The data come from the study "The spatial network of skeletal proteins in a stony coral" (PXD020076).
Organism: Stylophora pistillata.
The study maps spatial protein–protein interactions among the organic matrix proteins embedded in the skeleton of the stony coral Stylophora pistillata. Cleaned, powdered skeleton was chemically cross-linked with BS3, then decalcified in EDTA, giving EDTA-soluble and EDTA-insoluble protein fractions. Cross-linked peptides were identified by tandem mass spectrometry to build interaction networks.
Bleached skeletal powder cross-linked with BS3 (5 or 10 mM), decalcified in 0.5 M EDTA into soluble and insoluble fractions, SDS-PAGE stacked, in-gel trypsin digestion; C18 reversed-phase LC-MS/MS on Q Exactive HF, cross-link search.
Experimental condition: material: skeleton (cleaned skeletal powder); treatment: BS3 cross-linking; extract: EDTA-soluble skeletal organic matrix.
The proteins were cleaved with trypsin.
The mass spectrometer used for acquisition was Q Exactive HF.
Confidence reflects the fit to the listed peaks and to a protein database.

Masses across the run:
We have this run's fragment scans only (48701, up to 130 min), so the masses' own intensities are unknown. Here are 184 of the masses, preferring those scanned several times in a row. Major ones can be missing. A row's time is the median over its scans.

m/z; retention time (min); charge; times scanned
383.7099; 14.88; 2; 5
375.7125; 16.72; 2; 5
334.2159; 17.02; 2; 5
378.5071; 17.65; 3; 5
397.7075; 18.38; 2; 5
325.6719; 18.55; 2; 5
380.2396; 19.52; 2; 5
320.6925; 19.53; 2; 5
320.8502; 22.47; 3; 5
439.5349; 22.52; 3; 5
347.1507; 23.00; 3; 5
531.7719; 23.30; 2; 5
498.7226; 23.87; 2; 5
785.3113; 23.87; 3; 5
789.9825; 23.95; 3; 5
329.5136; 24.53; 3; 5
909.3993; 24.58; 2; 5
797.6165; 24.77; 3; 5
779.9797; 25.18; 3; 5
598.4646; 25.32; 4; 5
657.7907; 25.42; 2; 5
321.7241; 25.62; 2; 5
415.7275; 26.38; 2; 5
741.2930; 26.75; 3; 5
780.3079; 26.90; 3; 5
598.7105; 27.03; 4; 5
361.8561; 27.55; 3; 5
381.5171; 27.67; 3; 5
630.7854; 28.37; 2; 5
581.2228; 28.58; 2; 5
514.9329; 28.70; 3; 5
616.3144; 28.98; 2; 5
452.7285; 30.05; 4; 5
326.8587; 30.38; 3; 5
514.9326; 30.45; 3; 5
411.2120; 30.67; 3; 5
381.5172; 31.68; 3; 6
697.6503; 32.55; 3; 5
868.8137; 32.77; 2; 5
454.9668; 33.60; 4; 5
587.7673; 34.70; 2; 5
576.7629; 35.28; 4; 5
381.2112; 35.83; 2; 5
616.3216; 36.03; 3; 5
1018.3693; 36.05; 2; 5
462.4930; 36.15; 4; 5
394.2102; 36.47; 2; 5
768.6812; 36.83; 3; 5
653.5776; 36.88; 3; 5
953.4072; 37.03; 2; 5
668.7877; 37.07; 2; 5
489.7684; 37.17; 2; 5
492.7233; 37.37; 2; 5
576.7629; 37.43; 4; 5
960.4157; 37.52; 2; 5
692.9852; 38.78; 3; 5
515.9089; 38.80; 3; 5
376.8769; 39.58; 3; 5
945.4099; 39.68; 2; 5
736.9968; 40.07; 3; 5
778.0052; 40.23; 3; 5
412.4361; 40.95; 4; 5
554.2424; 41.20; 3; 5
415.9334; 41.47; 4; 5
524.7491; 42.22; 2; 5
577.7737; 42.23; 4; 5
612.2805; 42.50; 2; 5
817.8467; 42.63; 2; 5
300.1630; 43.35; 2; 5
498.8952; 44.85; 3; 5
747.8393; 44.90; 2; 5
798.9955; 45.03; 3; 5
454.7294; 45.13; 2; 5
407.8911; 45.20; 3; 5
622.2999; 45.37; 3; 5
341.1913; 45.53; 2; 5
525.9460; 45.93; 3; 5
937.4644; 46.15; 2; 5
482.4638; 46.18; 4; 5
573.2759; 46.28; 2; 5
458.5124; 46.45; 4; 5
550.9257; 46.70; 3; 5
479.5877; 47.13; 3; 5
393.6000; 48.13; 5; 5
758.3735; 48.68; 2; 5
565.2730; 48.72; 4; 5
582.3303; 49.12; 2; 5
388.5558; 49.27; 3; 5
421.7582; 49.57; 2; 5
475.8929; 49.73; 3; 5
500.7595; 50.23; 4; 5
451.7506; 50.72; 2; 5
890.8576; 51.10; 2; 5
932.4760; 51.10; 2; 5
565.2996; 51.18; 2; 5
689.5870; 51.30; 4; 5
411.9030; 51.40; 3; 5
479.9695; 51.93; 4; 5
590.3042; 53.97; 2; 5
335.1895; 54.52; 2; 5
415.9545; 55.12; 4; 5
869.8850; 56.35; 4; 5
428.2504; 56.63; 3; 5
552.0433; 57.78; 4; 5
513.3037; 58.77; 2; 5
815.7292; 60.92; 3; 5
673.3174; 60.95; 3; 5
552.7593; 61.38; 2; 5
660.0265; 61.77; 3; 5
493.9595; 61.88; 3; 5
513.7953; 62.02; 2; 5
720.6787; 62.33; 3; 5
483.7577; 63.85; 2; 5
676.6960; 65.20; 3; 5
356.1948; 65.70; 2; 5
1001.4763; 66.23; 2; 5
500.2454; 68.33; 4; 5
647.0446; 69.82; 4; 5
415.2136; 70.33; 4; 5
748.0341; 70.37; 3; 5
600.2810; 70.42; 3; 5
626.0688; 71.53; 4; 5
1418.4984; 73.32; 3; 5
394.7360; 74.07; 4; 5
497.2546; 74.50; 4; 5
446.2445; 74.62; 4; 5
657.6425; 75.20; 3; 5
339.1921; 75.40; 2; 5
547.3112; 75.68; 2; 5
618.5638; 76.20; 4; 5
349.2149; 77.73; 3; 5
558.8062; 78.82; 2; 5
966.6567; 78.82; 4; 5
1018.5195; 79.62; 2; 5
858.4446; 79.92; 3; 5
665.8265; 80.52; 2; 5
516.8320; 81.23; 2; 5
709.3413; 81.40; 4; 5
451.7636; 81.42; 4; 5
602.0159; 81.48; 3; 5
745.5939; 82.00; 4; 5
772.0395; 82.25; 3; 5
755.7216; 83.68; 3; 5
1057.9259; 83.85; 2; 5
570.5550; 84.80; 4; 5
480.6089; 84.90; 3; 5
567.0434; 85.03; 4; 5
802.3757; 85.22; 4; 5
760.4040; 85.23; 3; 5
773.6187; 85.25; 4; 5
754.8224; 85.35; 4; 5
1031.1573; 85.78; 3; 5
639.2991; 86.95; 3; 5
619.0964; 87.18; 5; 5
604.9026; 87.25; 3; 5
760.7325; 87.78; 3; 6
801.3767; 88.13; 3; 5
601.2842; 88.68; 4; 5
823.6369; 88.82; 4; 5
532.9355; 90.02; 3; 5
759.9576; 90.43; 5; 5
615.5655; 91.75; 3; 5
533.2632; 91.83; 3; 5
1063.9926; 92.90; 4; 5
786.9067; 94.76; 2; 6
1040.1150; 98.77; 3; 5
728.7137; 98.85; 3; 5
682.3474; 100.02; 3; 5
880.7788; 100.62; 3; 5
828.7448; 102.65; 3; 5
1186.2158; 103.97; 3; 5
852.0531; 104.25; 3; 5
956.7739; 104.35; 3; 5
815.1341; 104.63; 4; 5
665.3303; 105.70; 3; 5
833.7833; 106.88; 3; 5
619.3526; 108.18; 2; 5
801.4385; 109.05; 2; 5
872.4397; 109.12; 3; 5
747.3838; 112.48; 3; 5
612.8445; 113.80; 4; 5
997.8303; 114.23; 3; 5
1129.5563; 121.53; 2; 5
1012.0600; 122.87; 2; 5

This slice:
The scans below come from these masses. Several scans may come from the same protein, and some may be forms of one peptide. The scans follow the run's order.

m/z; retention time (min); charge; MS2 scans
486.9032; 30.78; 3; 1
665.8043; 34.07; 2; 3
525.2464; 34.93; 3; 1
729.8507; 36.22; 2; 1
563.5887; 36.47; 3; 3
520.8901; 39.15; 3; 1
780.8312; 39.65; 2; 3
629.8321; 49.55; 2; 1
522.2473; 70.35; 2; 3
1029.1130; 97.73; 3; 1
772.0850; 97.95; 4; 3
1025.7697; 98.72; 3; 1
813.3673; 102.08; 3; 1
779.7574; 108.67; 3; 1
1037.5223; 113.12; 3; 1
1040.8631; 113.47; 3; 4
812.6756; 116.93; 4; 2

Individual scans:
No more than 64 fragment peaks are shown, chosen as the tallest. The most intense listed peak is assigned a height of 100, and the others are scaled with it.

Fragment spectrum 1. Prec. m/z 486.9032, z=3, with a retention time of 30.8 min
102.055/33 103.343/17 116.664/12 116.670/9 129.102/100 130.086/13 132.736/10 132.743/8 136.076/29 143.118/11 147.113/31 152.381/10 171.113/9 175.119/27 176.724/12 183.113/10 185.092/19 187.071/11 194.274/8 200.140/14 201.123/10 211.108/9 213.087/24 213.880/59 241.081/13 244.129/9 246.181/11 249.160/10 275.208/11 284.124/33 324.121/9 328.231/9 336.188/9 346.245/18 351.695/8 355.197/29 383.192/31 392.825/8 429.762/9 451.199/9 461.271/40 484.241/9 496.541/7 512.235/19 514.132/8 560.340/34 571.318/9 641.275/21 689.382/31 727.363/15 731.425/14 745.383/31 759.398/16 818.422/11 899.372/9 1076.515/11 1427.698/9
Top candidate: PDAVEEEEVDAKK
Confidence in the match: confident
Alternatives: nothing close
Ion assignments: y1+ = 147.11; y2+ = 275.21; y3+ = 346.25; y4+ = 461.27; y5+ = 560.34; y6+ = 689.38; y7+ = 818.42; y9+ = 1076.52; b2+ = 213.09; b3+ = 284.12; b4+ = 383.19; b5+ = 512.24; b6+ = 641.28; y1-H2O+ = 129.10; y1-NH3+ = 130.09; y3-H2O+ = 328.23; y6-H2O++ = 336.19; a2+ = 185.09; a4+ = 355.20; a5+ = 484.24; imm. E = 102.06

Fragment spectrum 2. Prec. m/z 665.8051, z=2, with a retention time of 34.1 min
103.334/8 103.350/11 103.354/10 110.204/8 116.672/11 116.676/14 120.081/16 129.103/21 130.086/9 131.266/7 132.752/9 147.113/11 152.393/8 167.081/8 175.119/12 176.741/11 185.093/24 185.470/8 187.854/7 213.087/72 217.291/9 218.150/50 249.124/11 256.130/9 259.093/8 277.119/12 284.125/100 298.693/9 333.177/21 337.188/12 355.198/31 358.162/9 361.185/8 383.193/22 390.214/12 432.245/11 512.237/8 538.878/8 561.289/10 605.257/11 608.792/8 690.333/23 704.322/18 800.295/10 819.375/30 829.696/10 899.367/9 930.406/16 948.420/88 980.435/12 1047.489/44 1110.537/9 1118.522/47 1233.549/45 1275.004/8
Relative to scan 1, this peptide measures about 128.09 Da lighter. Recurring here: that scan's b2+, b3+, b4+, b5+ and y1+. Moved by the same mass: scan 1's y3+ to 218.15 (y2+ here), y4+ to 333.18 (y3+ here), y5+ to 432.25 (y4+ here), y6+ to 561.29 (y5+ here), y7+ to 690.33 (y6+ here).
Top candidate: PDAVEEEEVDAK
Confidence in the match: confident
Alternatives: nothing close
Ion assignments: y1+ = 147.11; y2+ = 218.15; y3+ = 333.18; y4+ = 432.25; y5+ = 561.29; y6+ = 690.33; y7+ = 819.38; y8+ = 948.42; y9+ = 1047.49; y10+ = 1118.52; y11+ = 1233.55; b2+ = 213.09; b3+ = 284.13; b4+ = 383.19; b5+ = 512.24; b8+ = 899.37; y1-H2O+ = 129.10; y1-NH3+ = 130.09; y8-H2O+ = 930.41; a2+ = 185.09; a3+ = 256.13; a4+ = 355.20; internal-EE = 259.09; internal-VEE = 358.16

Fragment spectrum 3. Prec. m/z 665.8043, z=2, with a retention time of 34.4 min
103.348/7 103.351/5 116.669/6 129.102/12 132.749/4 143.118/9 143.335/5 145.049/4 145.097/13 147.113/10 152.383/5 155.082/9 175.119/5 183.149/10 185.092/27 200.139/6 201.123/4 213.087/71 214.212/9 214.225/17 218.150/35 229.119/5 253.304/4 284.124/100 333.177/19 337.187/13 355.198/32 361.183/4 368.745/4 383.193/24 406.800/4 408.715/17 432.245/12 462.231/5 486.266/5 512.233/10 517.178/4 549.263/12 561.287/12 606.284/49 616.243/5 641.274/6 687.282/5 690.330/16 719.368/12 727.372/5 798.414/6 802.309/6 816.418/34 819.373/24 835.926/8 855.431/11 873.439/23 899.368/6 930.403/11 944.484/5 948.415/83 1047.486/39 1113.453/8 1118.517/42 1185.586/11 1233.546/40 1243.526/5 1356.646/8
Same precursor as scan 2 and at about the same time. Shared peaks include that scan's y4+, y5+, y6+, y7+, y8+, y9+, y10+ and y11+.
Top candidate: PDAVEEEEVDAK
Confidence in the match: confident
Alternatives: nothing close
Ion assignments: y1+ = 147.11; y2+ = 218.15; y3+ = 333.18; y4+ = 432.25; y5+ = 561.29; y6+ = 690.33; y7+ = 819.37; y8+ = 948.42; y9+ = 1047.49; y10+ = 1118.52; y11+ = 1233.55; b2+ = 213.09; b3+ = 284.12; b4+ = 383.19; b5+ = 512.23; b6+ = 641.27; b8+ = 899.37; b10+ = 1113.45; y1-H2O+ = 129.10; y2-H2O+ = 200.14; y2-NH3+ = 201.12; y8-H2O+ = 930.40; a2+ = 185.09; a4+ = 355.20; internal-VE = 229.12; internal-EEEE = 517.18

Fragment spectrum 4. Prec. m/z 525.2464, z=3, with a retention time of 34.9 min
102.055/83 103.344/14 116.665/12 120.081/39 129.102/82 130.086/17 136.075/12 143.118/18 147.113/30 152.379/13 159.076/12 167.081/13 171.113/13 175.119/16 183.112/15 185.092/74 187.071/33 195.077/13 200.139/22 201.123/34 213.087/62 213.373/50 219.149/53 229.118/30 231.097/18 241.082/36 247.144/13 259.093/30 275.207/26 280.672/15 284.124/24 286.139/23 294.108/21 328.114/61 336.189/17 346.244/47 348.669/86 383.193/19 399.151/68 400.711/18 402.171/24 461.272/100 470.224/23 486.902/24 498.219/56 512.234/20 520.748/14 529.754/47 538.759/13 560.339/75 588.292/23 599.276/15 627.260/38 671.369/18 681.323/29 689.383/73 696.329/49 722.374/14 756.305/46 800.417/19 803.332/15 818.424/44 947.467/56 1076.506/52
Against scan 1, the neutral mass is about 115.03 Da heavier. Shared peaks include that scan's y1+, y2+, y3+, y4+, y5+, y6+, y7+ and y9+. Moved by the same mass: scan 1's b2+ to 328.11 (b3+ here), b3+ to 399.15 (b4+ here), b4+ to 498.22 (b5+ here), b5+ to 627.26 (b6+ here), b6+ to 756.31 (b7+ here).
Top candidate: DPDAVEEEEVDAKK
Confidence in the match: probable
Alternatives: PDDAVEEEEVDAKK [unlikely]
The peaks leave doubt about the order of one residue pair.
Ion assignments for the leading candidate: y1+ = 147.11; y2+ = 275.21; y3+ = 346.24; y4+ = 461.27; y5+ = 560.34; y5++ = 280.67; y6+ = 689.38; y7+ = 818.42; y8+ = 947.47; y9+ = 1076.51; y9++ = 538.76; y10++ = 588.29; y12++ = 681.32; y13+++ = 486.90; b2+ = 213.09; b3+ = 328.11; b4+ = 399.15; b5+ = 498.22; b6+ = 627.26; b7+ = 756.31; y1-H2O+ = 129.10; y1-NH3+ = 130.09; y6-H2O+ = 671.37; y6-H2O++ = 336.19; y7-H2O+ = 800.42; y7-H2O++ = 400.71; y9-H2O++ = 529.75; b2-H2O+ = 195.08; a2+ = 185.09; a5+ = 470.22; internal-AV-CO = 143.12; internal-DA-CO = 159.08; internal-AV = 171.11; internal-DA = 187.07; internal-AK = 200.14; internal-VE-CO = 201.12; internal-VE = 229.12; internal-EE-CO = 231.10; internal-EE-H2O = 241.08; internal-EE = 259.09; internal-PDA = 284.12; internal-DAV = 286.14; internal-PDAV = 383.19; internal-PDAVE = 512.23; imm. E = 102.06

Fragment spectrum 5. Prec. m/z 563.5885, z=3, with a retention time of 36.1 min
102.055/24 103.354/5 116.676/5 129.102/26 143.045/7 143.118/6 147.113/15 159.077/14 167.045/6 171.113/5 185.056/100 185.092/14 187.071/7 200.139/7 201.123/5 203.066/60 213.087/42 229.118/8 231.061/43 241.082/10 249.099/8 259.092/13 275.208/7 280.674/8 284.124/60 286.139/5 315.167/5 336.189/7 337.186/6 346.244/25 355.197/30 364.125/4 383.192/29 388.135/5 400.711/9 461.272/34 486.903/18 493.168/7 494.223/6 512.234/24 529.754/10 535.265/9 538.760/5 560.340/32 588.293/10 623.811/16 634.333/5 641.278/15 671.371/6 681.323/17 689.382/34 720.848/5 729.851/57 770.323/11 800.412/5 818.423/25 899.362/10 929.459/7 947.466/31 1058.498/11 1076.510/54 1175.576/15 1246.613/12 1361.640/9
Against scan 4, this peptide measures about 115.03 Da heavier. Shared peaks include that scan's y6+, y7+, y8+, y9+, y9++, y10++, y12++ and y13+++.
Top candidate: DDPDAVEEEEVDAKK
Confidence in the match: confident
Alternatives: nothing close
Ion assignments: y1+ = 147.11; y2+ = 275.21; y3+ = 346.24; y4+ = 461.27; y5+ = 560.34; y5++ = 280.67; y6+ = 689.38; y7+ = 818.42; y8+ = 947.47; y9+ = 1076.51; y9++ = 538.76; y10+ = 1175.58; y10++ = 588.29; y11+ = 1246.61; y11++ = 623.81; y12+ = 1361.64; y12++ = 681.32; y13++ = 729.85; y13+++ = 486.90; b2+ = 231.06; y1-H2O+ = 129.10; y6-H2O+ = 671.37; y6-H2O++ = 336.19; y7-H2O+ = 800.41; y7-H2O++ = 400.71; y8-H2O+ = 929.46; y9-H2O+ = 1058.50; y9-H2O++ = 529.75; y13-H2O++ = 720.85; a2+ = 203.07; internal-AV-CO = 143.12; internal-DA-CO = 159.08; internal-AV = 171.11; internal-DP-CO = 185.09; internal-DA = 187.07; internal-AK = 200.14; internal-VE-CO = 201.12; internal-DP = 213.09; internal-VE = 229.12; internal-EE-H2O = 241.08; internal-EE = 259.09; internal-PDA = 284.12; internal-DAV = 286.14; internal-DAK = 315.17; internal-PDAV = 383.19; internal-EEE = 388.14; internal-PDAVE = 512.23; internal-PDAVEE = 641.28; imm. E = 102.06

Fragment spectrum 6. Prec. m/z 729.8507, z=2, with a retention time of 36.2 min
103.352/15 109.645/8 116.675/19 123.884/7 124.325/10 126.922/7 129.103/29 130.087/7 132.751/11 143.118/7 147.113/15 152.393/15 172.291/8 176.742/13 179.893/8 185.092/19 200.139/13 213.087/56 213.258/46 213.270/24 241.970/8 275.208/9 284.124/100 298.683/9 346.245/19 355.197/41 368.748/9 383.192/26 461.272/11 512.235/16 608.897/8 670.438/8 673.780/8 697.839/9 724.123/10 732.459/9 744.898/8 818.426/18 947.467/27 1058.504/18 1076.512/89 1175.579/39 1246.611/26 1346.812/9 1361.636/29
Same neutral mass as scan 1, at another charge, but 5 min later. The peaks in common include scan 1's b4+, b5+, y1+, y2+, y3+, y4+, y7+ and y9+.
Top candidate: PDAVEEEEVDAKK
Confidence in the match: confident
Alternatives: nothing close
Ion assignments: y1+ = 147.11; y2+ = 275.21; y3+ = 346.25; y4+ = 461.27; y7+ = 818.43; y8+ = 947.47; y9+ = 1076.51; y10+ = 1175.58; y11+ = 1246.61; y12+ = 1361.64; b2+ = 213.09; b3+ = 284.12; b4+ = 383.19; b5+ = 512.24; y1-H2O+ = 129.10; y1-NH3+ = 130.09; y9-H2O+ = 1058.50; a2+ = 185.09; a4+ = 355.20; internal-AK = 200.14

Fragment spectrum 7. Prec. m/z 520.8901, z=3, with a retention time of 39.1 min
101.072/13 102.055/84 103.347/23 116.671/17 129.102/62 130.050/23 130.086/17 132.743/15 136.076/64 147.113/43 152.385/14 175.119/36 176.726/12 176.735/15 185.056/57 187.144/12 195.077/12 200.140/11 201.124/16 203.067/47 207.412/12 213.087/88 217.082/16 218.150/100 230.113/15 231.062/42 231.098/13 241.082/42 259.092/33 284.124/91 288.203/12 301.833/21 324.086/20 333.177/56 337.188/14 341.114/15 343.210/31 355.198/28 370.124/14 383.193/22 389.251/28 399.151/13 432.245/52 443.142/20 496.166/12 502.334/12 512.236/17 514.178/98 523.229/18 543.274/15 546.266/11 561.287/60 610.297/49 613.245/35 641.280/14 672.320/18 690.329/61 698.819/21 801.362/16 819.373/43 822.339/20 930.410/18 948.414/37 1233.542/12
Compared with scan 5, this peptide measures about 128.10 Da lighter. Recurring here: scan 5's b2+ and y1+. Moved by the same mass: that scan's y3+ to 218.15 (y2+ here), y4+ to 333.18 (y3+ here), y5+ to 432.25 (y4+ here), y6+ to 561.29 (y5+ here), y7+ to 690.33 (y6+ here).
Top candidate: DDPDAVEEEEVDAK
Confidence in the match: confident
Alternatives: nothing close
Ion assignments: y1+ = 147.11; y2+ = 218.15; y3+ = 333.18; y4+ = 432.25; y5+ = 561.29; y6+ = 690.33; y7+ = 819.37; y8+ = 948.41; y11+ = 1233.54; b2+ = 231.06; b4+ = 443.14; b5+ = 514.18; b6+ = 613.25; y1-H2O+ = 129.10; y1-NH3+ = 130.09; y2-H2O+ = 200.14; y2-NH3+ = 201.12; y5-H2O+ = 543.27; y6-H2O+ = 672.32; y7-H2O+ = 801.36; y8-H2O+ = 930.41; b5-H2O+ = 496.17; a2+ = 203.07; internal-DP = 213.09; internal-EE-CO = 231.10; internal-EE-H2O = 241.08; internal-EE = 259.09; internal-PDA = 284.12; internal-PDAV = 383.19; internal-DPDA = 399.15; internal-PDAVE = 512.24; internal-PDAVEE = 641.28; imm. E = 102.06

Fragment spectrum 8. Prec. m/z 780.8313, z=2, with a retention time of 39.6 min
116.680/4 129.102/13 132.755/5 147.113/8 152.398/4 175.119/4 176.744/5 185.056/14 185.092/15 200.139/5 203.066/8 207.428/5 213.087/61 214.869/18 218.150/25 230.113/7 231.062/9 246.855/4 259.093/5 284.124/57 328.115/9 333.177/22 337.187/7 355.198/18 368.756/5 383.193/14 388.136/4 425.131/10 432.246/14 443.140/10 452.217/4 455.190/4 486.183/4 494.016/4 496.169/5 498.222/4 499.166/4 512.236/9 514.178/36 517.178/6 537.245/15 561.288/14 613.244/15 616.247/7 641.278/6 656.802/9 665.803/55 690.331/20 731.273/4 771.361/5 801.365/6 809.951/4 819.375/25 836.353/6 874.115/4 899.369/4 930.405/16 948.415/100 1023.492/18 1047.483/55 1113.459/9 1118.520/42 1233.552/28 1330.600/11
The same neutral mass as scan 7, in a different charge state. Recurring here: scan 7's y2+, y3+, y4+, y5+, y6+, y7+, y8+ and y11+.
Top candidate: DDPDAVEEEEVDAK
Confidence in the match: confident
Alternatives: nothing close
Ion assignments: y1+ = 147.11; y2+ = 218.15; y3+ = 333.18; y4+ = 432.25; y5+ = 561.29; y6+ = 690.33; y7+ = 819.38; y8+ = 948.42; y9+ = 1047.48; y10+ = 1118.52; y11+ = 1233.55; y12+ = 1330.60; y12++ = 665.80; b2+ = 231.06; b3+ = 328.12; b4+ = 443.14; b5+ = 514.18; b6+ = 613.24; y1-H2O+ = 129.10; y2-H2O+ = 200.14; y7-H2O+ = 801.37; y8-H2O+ = 930.41; y12-H2O++ = 656.80; b4-H2O+ = 425.13; b5-H2O+ = 496.17; a2+ = 203.07; a5+ = 486.18; internal-DP-CO = 185.09; internal-DP = 213.09; internal-EE = 259.09; internal-PDA = 284.12; internal-PDAV = 383.19; internal-EEE = 388.14; internal-PDAVE = 512.24; internal-EEEE = 517.18; internal-PDAVEE = 641.28

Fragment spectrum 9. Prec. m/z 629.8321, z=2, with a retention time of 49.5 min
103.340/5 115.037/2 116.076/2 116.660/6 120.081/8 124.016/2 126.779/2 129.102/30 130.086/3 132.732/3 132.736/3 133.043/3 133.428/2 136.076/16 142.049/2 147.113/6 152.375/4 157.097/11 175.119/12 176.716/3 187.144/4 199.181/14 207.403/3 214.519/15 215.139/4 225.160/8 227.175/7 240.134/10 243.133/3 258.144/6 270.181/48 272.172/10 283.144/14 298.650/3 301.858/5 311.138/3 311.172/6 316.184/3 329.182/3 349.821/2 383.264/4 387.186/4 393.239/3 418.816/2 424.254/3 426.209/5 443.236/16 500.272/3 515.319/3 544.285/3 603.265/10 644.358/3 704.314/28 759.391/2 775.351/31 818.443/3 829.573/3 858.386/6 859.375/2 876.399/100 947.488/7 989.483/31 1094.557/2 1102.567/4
Top candidate: GVLLTATC[+57.0215]PGNR
Confidence in the match: possible
Alternatives: GVLITATC[+57.0215]PGNR [possible]
These differ only by I and L, which have the same mass.
Ion assignments for the leading candidate: y1+ = 175.12; y4+ = 443.24; y5+ = 603.27; y6+ = 704.31; y7+ = 775.35; y8+ = 876.40; y9+ = 989.48; y10+ = 1102.57; b2+ = 157.10; b3+ = 270.18; b4+ = 383.26; y4-NH3+ = 426.21; y8-H2O+ = 858.39; y8-NH3+ = 859.38; a2+ = 129.10; internal-LT-CO = 187.14; internal-LL-CO = 199.18; internal-LT = 215.14; internal-LL = 227.18; imm. C(cam) = 133.04

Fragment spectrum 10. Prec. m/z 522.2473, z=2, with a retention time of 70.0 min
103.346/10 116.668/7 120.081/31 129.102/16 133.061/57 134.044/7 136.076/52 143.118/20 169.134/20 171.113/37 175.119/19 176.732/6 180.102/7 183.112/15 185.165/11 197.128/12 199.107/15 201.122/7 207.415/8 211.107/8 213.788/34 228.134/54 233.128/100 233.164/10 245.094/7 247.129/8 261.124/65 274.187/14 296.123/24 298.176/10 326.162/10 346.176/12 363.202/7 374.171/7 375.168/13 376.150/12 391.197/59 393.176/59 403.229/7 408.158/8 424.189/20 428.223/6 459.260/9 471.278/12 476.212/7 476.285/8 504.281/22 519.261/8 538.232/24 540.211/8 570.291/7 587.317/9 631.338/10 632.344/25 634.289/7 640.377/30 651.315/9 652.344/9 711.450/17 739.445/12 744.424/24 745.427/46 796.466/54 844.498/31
Top candidate: LNYLM[+15.9949]PYN
Confidence in the match: confident
Alternatives: nothing close
Ion assignments: y1+ = 133.06; y2+ = 296.12; y3+ = 393.18; y4+ = 540.21; b2+ = 228.13; b3+ = 391.20; b4+ = 504.28; b5+ = 651.32; y3-H2O+ = 375.17; y3-NH3+ = 376.15; y4-CH4SO+ = 476.21; b2-NH3+ = 211.11; b3-NH3+ = 374.17; b5-CH4SO+ = 587.32; b5-NH3+ = 634.29; a3+ = 363.20; a4+ = 476.29; internal-M[+15.9949]PY = 408.16; internal-YLM[+15.9949] = 424.19; internal-NYLM[+15.9949] = 538.23; imm. Y = 136.08

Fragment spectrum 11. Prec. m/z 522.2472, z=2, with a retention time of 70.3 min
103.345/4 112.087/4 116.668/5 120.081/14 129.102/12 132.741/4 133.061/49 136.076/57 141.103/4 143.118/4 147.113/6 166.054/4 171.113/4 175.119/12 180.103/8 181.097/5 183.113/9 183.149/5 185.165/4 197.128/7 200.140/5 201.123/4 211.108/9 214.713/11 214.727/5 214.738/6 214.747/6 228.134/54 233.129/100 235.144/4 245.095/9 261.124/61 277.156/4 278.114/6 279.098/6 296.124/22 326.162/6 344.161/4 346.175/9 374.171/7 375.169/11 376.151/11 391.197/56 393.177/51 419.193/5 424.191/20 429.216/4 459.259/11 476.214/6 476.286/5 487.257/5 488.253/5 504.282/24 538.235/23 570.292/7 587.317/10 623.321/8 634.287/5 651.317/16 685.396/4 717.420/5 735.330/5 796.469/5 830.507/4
The same precursor as scan 10 and at about the same time. Recurring here: scan 10's b2+, b3+, b4+, b5+, y1+, y2+ and y3+.
Top candidate: LNYLM[+15.9949]PYN
Confidence in the match: confident
Alternatives: nothing close
Ion assignments: y1+ = 133.06; y2+ = 296.12; y3+ = 393.18; b2+ = 228.13; b3+ = 391.20; b4+ = 504.28; b5+ = 651.32; y2-H2O+ = 278.11; y2-NH3+ = 279.10; y3-H2O+ = 375.17; y3-NH3+ = 376.15; y4-CH4SO+ = 476.21; b2-NH3+ = 211.11; b3-NH3+ = 374.17; b4-NH3+ = 487.26; b5-CH4SO+ = 587.32; b5-NH3+ = 634.29; a2+ = 200.14; a4+ = 476.29; a5+ = 623.32; internal-PY-CO = 233.13; internal-M[+15.9949]P = 245.10; internal-PY = 261.12; internal-YL = 277.16; internal-YLM[+15.9949] = 424.19; internal-NYLM[+15.9949] = 538.24; imm. Y = 136.08

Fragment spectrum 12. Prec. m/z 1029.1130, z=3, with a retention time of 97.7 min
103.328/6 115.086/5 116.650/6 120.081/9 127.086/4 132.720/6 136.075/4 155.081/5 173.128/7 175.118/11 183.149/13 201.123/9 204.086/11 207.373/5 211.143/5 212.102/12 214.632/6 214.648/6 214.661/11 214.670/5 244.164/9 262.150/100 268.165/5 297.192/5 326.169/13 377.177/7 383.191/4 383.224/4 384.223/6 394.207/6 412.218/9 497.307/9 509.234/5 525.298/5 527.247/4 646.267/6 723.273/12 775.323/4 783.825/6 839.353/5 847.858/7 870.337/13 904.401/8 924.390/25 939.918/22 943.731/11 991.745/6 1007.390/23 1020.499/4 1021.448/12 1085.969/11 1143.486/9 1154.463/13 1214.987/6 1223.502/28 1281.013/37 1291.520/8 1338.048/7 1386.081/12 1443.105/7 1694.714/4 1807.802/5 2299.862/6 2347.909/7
Top candidate: LSGGPLDC[+57.0215]DEYALQQFHFHFGC[+57.0215]EN[+0.9840]SR
Confidence in the match: confident
Alternatives: nothing close
Ion assignments: y1+ = 175.12; y2+ = 262.15; y3+ = 377.18; y6+ = 723.27; y7+ = 870.34; y8+ = 1007.39; y9+ = 1154.46; y10+ = 1291.52; y10++ = 646.27; y12++ = 783.83; y13+ = 1694.71; y13++ = 847.86; y14+ = 1807.80; y14++ = 904.40; y15++ = 939.92; y16++ = 1021.45; y17++ = 1085.97; y18++ = 1143.49; y19++ = 1223.50; y20++ = 1281.01; y22++ = 1386.08; y24++ = 1443.11; b2+ = 201.12; b5+ = 412.22; b6+ = 525.30; y12-NH3++ = 775.32; y13-NH3++ = 839.35; y19-NH3++ = 1214.99; b5-H2O+ = 394.21; a2+ = 173.13; a5+ = 384.22; a6+ = 497.31; internal-GP-CO = 127.09; internal-GP = 155.08; internal-PL-CO = 183.15; internal-PL = 211.14; internal-GGP = 212.10; internal-GPL = 268.17; internal-PLD = 326.17; internal-GPLD = 383.19; imm. F = 120.08; imm. Y = 136.08

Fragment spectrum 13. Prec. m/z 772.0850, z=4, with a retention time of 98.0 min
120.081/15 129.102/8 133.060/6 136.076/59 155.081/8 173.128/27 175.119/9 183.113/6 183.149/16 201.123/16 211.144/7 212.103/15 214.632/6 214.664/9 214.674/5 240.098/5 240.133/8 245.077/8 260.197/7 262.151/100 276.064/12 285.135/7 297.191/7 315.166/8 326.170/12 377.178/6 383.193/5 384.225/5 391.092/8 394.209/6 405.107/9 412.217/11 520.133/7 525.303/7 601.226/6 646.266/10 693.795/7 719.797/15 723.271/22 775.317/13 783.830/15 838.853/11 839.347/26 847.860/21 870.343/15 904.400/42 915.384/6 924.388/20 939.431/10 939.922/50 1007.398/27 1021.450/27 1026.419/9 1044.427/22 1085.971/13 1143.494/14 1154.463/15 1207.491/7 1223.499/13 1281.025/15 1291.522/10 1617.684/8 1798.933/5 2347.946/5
Same neutral mass as scan 12, at another charge and at about the same time. Recurring here: that scan's y12++, y13++, y14++, y15++, y16++, y17++, y18++ and y19++.
Top candidate: LSGGPLDC[+57.0215]DEYALQQFHFHFGC[+57.0215]EN[+0.9840]SR
Confidence in the match: confident
Alternatives: nothing close
Ion assignments: y1+ = 175.12; y2+ = 262.15; y3+ = 377.18; y6+ = 723.27; y7+ = 870.34; y8+ = 1007.40; y9+ = 1154.46; y10+ = 1291.52; y10++ = 646.27; y11++ = 719.80; y12++ = 783.83; y13++ = 847.86; y14++ = 904.40; y15++ = 939.92; y16++ = 1021.45; y17++ = 1085.97; y18++ = 1143.49; y19++ = 1223.50; y22+++ = 924.39; b2+ = 201.12; b4+ = 315.17; b5+ = 412.22; b6+ = 525.30; b9+ = 915.38; b10+ = 1044.43; b11+ = 1207.49; y12-NH3++ = 775.32; y13-H2O++ = 838.85; y13-NH3++ = 839.35; b2-H2O+ = 183.11; b3-H2O+ = 240.13; b5-H2O+ = 394.21; b10-H2O+ = 1026.42; a2+ = 173.13; a5+ = 384.23; internal-GP = 155.08; internal-PL-CO = 183.15; internal-PL = 211.14; internal-GGP = 212.10; internal-DE = 245.08; internal-DC[+57.0215] = 276.06; internal-FH = 285.14; internal-PLD = 326.17; internal-GPLD = 383.19; internal-DC[+57.0215]D = 391.09; internal-C[+57.0215]DE = 405.11; internal-DC[+57.0215]DE = 520.13; internal-PLDC[+57.0215]D = 601.23; imm. F = 120.08; imm. Y = 136.08

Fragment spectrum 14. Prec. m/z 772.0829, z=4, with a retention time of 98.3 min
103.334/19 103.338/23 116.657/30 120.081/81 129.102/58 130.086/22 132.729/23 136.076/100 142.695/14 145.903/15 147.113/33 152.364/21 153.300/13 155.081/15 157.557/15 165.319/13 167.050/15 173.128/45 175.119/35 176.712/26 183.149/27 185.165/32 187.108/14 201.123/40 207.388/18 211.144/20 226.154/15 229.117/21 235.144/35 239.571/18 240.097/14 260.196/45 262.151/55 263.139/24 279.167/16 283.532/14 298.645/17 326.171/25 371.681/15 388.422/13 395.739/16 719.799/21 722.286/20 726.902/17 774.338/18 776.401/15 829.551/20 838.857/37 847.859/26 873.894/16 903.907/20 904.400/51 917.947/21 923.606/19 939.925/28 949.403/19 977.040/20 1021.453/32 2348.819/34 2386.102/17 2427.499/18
Top candidate: LSGGPLDC[+57.0215]DEYALQQFHFHFGC[+57.0215]EN[+0.9840]SR
Confidence in the match: unlikely
Alternatives: nothing close
Ion assignments: y1+ = 175.12; y2+ = 262.15; y11++ = 719.80; y13++ = 847.86; y14++ = 904.40; y15++ = 939.93; y16++ = 1021.45; b2+ = 201.12; y13-H2O++ = 838.86; a2+ = 173.13; internal-PLD = 326.17; imm. F = 120.08; imm. Y = 136.08

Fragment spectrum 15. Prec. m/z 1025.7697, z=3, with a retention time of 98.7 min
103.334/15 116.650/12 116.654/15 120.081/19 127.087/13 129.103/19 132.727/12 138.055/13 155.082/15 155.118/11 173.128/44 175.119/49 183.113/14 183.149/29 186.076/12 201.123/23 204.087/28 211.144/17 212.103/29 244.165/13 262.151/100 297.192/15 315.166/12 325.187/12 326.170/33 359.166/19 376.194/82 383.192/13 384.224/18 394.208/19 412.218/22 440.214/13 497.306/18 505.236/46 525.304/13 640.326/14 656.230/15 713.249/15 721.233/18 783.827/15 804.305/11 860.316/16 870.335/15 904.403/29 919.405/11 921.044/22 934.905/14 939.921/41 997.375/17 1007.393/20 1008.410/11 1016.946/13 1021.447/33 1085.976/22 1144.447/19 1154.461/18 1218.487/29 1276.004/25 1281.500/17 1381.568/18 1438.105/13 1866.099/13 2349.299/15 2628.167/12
Relative to scan 13, the neutral mass is about 10.02 Da lighter. Shared peaks include scan 13's b2+, b4+, b5+, b6+, y1+ and y2+. Shifted by that mass: scan 13's y6+ to 713.25, y7+ to 860.32, y8+ to 997.38, y9+ to 1144.45, y10+ to 1281.50.
Top candidate: LSGGPLDC[+57.0215]DEYALQQFHFHFGC[+47.9847]ENSR
Confidence in the match: probable
Alternatives: nothing close
Ion assignments: y1+ = 175.12; y2+ = 262.15; y3+ = 376.19; y4+ = 505.24; y5+ = 656.23; y6+ = 713.25; y7+ = 860.32; y8+ = 997.38; y9+ = 1144.45; y10+ = 1281.50; y15++ = 934.91; y19++ = 1218.49; y20++ = 1276.00; y24++ = 1438.11; b2+ = 201.12; b4+ = 315.17; b5+ = 412.22; b6+ = 525.30; b7+ = 640.33; y3-NH3+ = 359.17; b2-H2O+ = 183.11; b5-H2O+ = 394.21; a2+ = 173.13; a5+ = 384.22; a6+ = 497.31; internal-GP-CO = 127.09; internal-GP = 155.08; internal-PL-CO = 183.15; internal-PL = 211.14; internal-GGP = 212.10; internal-GGPL = 325.19; internal-PLD = 326.17; internal-GPLD = 383.19; imm. F = 120.08

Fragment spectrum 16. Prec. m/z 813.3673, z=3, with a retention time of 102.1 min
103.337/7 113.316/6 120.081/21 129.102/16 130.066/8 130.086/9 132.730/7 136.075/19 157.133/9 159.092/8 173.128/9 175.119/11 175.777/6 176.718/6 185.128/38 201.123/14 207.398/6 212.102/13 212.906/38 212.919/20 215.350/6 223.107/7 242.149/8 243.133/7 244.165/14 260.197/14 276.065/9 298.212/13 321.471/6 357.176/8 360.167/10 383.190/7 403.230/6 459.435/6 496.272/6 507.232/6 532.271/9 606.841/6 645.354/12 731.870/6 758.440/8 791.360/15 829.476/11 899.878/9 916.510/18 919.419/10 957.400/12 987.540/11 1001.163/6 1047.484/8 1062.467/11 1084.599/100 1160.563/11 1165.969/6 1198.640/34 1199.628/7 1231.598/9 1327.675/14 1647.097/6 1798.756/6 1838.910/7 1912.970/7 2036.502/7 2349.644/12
Relative to scan 15, the neutral mass is about 637.21 Da lighter. The peaks in common include scan 15's b2+. Shifted by that mass, divided by the ion's charge: scan 15's y7+ to 223.11 (y2+ here), y8+ to 360.17 (y3+ here), y9+ to 507.23 (y4+ here), y19++ to 899.88 (y14++ here), y20++ to 957.40 (y15++ here).
Top candidate: LSGGPLDC[+57.0215]DEYALQQFHFHFG
Confidence in the match: confident
Alternatives: nothing close
Ion assignments: y2+ = 223.11; y3+ = 360.17; y4+ = 507.23; y6+ = 791.36; y7+ = 919.42; y8+ = 1047.48; y9+ = 1160.56; y10+ = 1231.60; y14+ = 1798.76; y14++ = 899.88; y15++ = 957.40; y17++ = 1062.47; b2+ = 201.12; a2+ = 173.13; internal-GGP = 212.10; internal-GPLD = 383.19; imm. F = 120.08; imm. Y = 136.08

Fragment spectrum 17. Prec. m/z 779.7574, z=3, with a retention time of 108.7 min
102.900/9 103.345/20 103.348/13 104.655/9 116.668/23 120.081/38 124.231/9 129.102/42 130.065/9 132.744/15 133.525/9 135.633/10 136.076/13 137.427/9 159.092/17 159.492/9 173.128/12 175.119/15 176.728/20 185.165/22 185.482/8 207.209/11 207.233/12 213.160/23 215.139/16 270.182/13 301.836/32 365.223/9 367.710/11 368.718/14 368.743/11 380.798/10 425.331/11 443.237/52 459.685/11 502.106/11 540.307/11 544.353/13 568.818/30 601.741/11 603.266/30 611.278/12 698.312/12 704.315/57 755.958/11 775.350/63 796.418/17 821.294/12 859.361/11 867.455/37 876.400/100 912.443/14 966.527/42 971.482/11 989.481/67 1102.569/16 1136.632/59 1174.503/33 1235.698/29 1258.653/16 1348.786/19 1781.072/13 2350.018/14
Top candidate: AVDKPDGLAVLGVLLTATC[+57.0215]PGNR
Confidence in the match: possible
Alternatives: AVDKPDGLAVLGVLITATC[+57.0215]PGNR [possible]
These differ only by I and L, which have the same mass.
Ion assignments for the leading candidate: y1+ = 175.12; y4+ = 443.24; y5+ = 603.27; y6+ = 704.32; y7+ = 775.35; y8+ = 876.40; y9+ = 989.48; y10+ = 1102.57; y12+ = 1258.65; b8+ = 796.42; b9+ = 867.46; b10+ = 966.53; b11++ = 540.31; b12+ = 1136.63; b12++ = 568.82; b13+ = 1235.70; b14+ = 1348.79; internal-VL-CO = 185.17; internal-VL = 213.16; internal-LT = 215.14; internal-VLG = 270.18

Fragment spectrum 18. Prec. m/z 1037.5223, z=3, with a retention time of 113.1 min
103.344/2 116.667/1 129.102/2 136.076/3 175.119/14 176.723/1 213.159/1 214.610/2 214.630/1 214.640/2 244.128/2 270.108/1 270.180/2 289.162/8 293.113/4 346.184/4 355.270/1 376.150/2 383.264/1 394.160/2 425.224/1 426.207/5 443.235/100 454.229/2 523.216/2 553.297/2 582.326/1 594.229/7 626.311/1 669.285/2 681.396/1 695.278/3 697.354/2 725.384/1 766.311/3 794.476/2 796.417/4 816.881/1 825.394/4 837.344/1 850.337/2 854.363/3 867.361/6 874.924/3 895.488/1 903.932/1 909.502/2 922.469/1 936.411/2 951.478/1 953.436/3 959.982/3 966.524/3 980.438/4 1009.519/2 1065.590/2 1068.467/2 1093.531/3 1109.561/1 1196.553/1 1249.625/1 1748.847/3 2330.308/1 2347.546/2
Top candidate: YETFQNAVDKPDGLAVLGVLITATC[+47.9847]PGNR
Confidence in the match: probable
Alternatives: nothing close
Ion assignments: y1+ = 175.12; y2+ = 289.16; y3+ = 346.18; y4+ = 443.24; y5+ = 594.23; y6+ = 695.28; y7+ = 766.31; y8+ = 867.36; y9+ = 980.44; y10+ = 1093.53; y12+ = 1249.63; b2+ = 293.11; b3+ = 394.16; b5+ = 669.29; b7+ = 854.36; b8+ = 953.44; b9+ = 1068.47; b10+ = 1196.55; b15++ = 825.39; b16+ = 1748.85; b16++ = 874.92; b18++ = 959.98; b19++ = 1009.52; y4-H2O+ = 425.22; y4-NH3+ = 426.21; y8-NH3+ = 850.34; b3-H2O+ = 376.15; b4-H2O+ = 523.22; b7-NH3+ = 837.34; b8-NH3+ = 936.41; b15-NH3++ = 816.88; b17-H2O++ = 922.47; b18-NH3++ = 951.48; internal-VL = 213.16; internal-DK = 244.13; internal-PDG = 270.11; internal-VLG = 270.18; internal-LGVL = 383.26; internal-PDGLA = 454.23; internal-PDGLAV = 553.30; imm. Y = 136.08

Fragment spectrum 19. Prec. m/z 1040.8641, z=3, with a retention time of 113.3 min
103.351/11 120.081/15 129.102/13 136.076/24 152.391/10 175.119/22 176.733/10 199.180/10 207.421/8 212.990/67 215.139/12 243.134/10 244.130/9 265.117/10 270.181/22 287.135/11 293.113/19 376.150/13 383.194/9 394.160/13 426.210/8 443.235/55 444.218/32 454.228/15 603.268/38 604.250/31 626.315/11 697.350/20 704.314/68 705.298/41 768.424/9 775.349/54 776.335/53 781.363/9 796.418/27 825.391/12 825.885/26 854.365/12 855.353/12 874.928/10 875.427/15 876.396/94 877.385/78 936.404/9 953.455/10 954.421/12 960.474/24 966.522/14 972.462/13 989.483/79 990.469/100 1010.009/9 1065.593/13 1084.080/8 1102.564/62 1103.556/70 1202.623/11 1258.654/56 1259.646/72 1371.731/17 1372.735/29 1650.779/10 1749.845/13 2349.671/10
Relative to scan 18, the neutral mass is about 10.03 Da heavier. Recurring here: scan 18's b2+, b3+, y1+ and y4+.
Top candidate: YETFQN[+0.9840]AVDKPDGLAVLGVLITATC[+57.0215]PGNR
Confidence in the match: likely
Alternatives: YETFQ[+0.9840]NAVDKPDGLAVLGVLITATC[+57.0215]PGNR [unlikely]
These differ only in where the modification sits.
Ion assignments for the leading candidate: y1+ = 175.12; y4+ = 443.24; y5+ = 603.27; y6+ = 704.31; y7+ = 775.35; y8+ = 876.40; y9+ = 989.48; y10+ = 1102.56; y12+ = 1258.65; y13+ = 1371.73; y21++ = 1084.08; b2+ = 293.11; b3+ = 394.16; b7+ = 855.35; b8+ = 954.42; b15+ = 1650.78; b15++ = 825.89; b16+ = 1749.85; b16++ = 875.43; b18++ = 960.47; b19++ = 1010.01; b24++ = 1259.65; y4-NH3+ = 426.21; y9-NH3+ = 972.46; b3-H2O+ = 376.15; b8-H2O+ = 936.40; b14-H2O++ = 781.36; a2+ = 265.12; internal-IT = 215.14; internal-DK = 244.13; internal-VLG = 270.18; internal-PDGL = 383.19; internal-PDGLA = 454.23; imm. F = 120.08; imm. Y = 136.08

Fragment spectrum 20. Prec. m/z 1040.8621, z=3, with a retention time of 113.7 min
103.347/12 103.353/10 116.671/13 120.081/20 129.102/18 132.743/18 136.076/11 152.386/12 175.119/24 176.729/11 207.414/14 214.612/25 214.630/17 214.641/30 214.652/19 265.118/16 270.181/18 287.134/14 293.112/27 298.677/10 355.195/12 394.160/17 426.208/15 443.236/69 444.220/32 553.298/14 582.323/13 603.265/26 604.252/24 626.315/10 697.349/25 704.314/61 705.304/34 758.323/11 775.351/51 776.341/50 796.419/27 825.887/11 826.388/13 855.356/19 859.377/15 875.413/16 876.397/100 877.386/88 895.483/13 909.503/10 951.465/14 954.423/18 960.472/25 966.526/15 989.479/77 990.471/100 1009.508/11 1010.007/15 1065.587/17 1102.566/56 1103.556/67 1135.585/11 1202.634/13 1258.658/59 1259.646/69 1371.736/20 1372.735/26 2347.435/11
Compared with scan 18, this peptide measures about 10.02 Da heavier. Shared peaks include scan 18's b2+, b3+, y1+ and y4+.
Top candidate: YETFQN[+0.9840]AVDKPDGLAVLGVLITATC[+57.0215]PGNR
Confidence in the match: likely
Alternatives: YETFQ[+0.9840]NAVDKPDGLAVLGVLITATC[+57.0215]PGNR [unlikely]
These differ only in where the modification sits.
Ion assignments for the leading candidate: y1+ = 175.12; y4+ = 443.24; y5+ = 603.27; y6+ = 704.31; y7+ = 775.35; y8+ = 876.40; y9+ = 989.48; y10+ = 1102.57; y12+ = 1258.66; y13+ = 1371.74; b2+ = 293.11; b3+ = 394.16; b7+ = 855.36; b8+ = 954.42; b15++ = 825.89; b16++ = 875.41; b18++ = 960.47; b19++ = 1010.01; b24++ = 1259.65; y4-NH3+ = 426.21; y7-NH3+ = 758.32; y8-NH3+ = 859.38; b18-H2O++ = 951.47; a2+ = 265.12; internal-VLG = 270.18; internal-PDGLAV = 553.30; imm. F = 120.08; imm. Y = 136.08; b15++ 13C = 826.39; y13+ 13C = 1372.74

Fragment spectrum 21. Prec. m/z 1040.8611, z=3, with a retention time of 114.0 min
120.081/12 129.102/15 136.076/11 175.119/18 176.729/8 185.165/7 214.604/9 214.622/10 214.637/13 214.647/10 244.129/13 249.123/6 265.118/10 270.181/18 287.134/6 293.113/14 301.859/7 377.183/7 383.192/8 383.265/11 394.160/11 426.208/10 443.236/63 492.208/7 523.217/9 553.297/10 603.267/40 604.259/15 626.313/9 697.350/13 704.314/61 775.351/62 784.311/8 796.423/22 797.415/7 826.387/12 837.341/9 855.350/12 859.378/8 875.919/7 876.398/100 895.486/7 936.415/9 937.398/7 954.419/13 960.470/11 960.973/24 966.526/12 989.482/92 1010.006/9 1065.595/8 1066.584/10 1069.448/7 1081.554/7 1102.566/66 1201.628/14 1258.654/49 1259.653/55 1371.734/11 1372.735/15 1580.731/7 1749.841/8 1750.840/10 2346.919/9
Compared with scan 18, this peptide measures about 10.02 Da heavier. The peaks in common include that scan's b2+, b3+, y1+ and y4+.
Top candidate: YETFQN[+0.9840]AVDKPDGLAVLGVLITATC[+57.0215]PGNR
Confidence in the match: likely
Alternatives: YETFQ[+0.9840]NAVDKPDGLAVLGVLITATC[+57.0215]PGNR [unlikely]
These differ only in where the modification sits.
Ion assignments for the leading candidate: y1+ = 175.12; y4+ = 443.24; y5+ = 603.27; y6+ = 704.31; y7+ = 775.35; y8+ = 876.40; y9+ = 989.48; y10+ = 1102.57; y11+ = 1201.63; y12+ = 1258.65; y13+ = 1371.73; b2+ = 293.11; b3+ = 394.16; b6+ = 784.31; b7+ = 855.35; b8+ = 954.42; b9+ = 1069.45; b16+ = 1749.84; b18++ = 960.47; b19++ = 1010.01; b24++ = 1259.65; y4-NH3+ = 426.21; y8-NH3+ = 859.38; b4-H2O+ = 523.22; b7-H2O+ = 837.34; b8-H2O+ = 936.42; b8-NH3+ = 937.40; a2+ = 265.12; internal-DK = 244.13; internal-TF = 249.12; internal-VLG = 270.18; internal-TFQ = 377.18; internal-PDGL = 383.19; internal-LGVL = 383.27; internal-TFQN[+0.9840] = 492.21; internal-PDGLAV = 553.30; imm. F = 120.08; imm. Y = 136.08; b18++ 13C = 960.97; y13+ 13C = 1372.74; b16+ 13C = 1750.84

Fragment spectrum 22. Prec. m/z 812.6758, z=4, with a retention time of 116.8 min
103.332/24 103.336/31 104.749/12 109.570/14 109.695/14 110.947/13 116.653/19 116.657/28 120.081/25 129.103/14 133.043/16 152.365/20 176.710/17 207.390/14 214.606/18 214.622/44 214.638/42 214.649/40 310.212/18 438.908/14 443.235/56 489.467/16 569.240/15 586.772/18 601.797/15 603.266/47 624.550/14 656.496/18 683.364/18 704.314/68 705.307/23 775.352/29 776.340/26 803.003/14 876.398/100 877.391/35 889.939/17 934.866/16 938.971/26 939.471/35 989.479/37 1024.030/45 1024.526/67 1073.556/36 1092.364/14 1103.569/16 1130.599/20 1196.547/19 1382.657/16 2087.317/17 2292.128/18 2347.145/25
Top candidate: KYETFQNAVDKPDGLAVLGVLITATC[+57.0215]PGNR
Confidence in the match: probable
Alternatives: nothing close
Ion assignments: y4+ = 443.24; y5+ = 603.27; y6+ = 704.31; y7+ = 775.35; y8+ = 876.40; y9+ = 989.48; b10+ = 1196.55; b17++ = 938.97; b19++ = 1024.03; b20++ = 1073.56; imm. F = 120.08; imm. C(cam) = 133.04; b17++ 13C = 939.47; b19++ 13C = 1024.53

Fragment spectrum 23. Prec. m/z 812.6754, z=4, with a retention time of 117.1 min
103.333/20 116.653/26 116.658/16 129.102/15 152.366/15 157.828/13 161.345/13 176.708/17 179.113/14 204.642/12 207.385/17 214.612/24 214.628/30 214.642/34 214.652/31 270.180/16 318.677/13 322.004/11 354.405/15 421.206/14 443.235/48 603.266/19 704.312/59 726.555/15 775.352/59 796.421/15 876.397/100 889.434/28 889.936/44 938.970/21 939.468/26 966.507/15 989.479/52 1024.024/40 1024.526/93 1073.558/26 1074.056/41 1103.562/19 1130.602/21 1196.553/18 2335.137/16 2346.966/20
Same precursor as scan 22 and at about the same time. Recurring here: scan 22's b19++, b20++, y4+, y5+, y6+, y7+, y8+ and y9+.
Top candidate: KYETFQNAVDKPDGLAVLGVLITATC[+57.0215]PGNR
Confidence in the match: probable
Alternatives: nothing close
Ion assignments: y4+ = 443.24; y5+ = 603.27; y6+ = 704.31; y7+ = 775.35; y8+ = 876.40; y9+ = 989.48; b3+ = 421.21; b10+ = 1196.55; b16++ = 889.43; b17++ = 938.97; b19++ = 1024.02; b20++ = 1073.56; internal-VLG = 270.18; b16++ 13C = 889.94; b17++ 13C = 939.47; b19++ 13C = 1024.53; b20++ 13C = 1074.06

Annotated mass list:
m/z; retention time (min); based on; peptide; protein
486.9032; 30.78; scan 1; PDAVEEEEVDAKK; CA2
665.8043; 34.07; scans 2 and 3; PDAVEEEEVDAK; CA2
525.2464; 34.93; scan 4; DPDAVEEEEVDAKK; CA2
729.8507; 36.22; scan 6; PDAVEEEEVDAKK; CA2
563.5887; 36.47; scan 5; DDPDAVEEEEVDAKK; CA2
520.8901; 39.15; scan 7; DDPDAVEEEEVDAK; CA2
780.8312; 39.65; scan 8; DDPDAVEEEEVDAK; CA2
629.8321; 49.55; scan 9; GVLLTATC[+57.0215]PGNR (I or L uncertain); CA2
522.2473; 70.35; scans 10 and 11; LNYLM[+15.9949]PYN; CA2
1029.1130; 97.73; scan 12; LSGGPLDC[+57.0215]DEYALQQFHFHFGC[+57.0215]EN[+0.9840]SR; CA2
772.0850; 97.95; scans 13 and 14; LSGGPLDC[+57.0215]DEYALQQFHFHFGC[+57.0215]EN[+0.9840]SR; CA2
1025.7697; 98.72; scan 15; LSGGPLDC[+57.0215]DEYALQQFHFHFGC[+47.9847]ENSR; CA2
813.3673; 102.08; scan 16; LSGGPLDC[+57.0215]DEYALQQFHFHFG; CA2
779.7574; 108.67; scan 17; AVDKPDGLAVLGVLLTATC[+57.0215]PGNR (I or L uncertain); CA2
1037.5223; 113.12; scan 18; YETFQNAVDKPDGLAVLGVLITATC[+47.9847]PGNR; CA2
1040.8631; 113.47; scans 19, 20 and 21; YETFQN[+0.9840]AVDKPDGLAVLGVLITATC[+57.0215]PGNR (site uncertain); CA2
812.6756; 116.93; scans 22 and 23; KYETFQNAVDKPDGLAVLGVLITATC[+57.0215]PGNR; CA2

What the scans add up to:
- Scans 1, 2, 3, 4, 5, 6, 7, 8, 9, 10, 11, 12, 13, 15, 16, 17, 18, 19, 20, 21, 22 and 23: 12 peptides of carbonic anhydrase (CA2, C0IX24). These scans cover residues 97-122, 145-174, 203-210 and 226-240 of its 316 residues. Scan 14 may belong here too.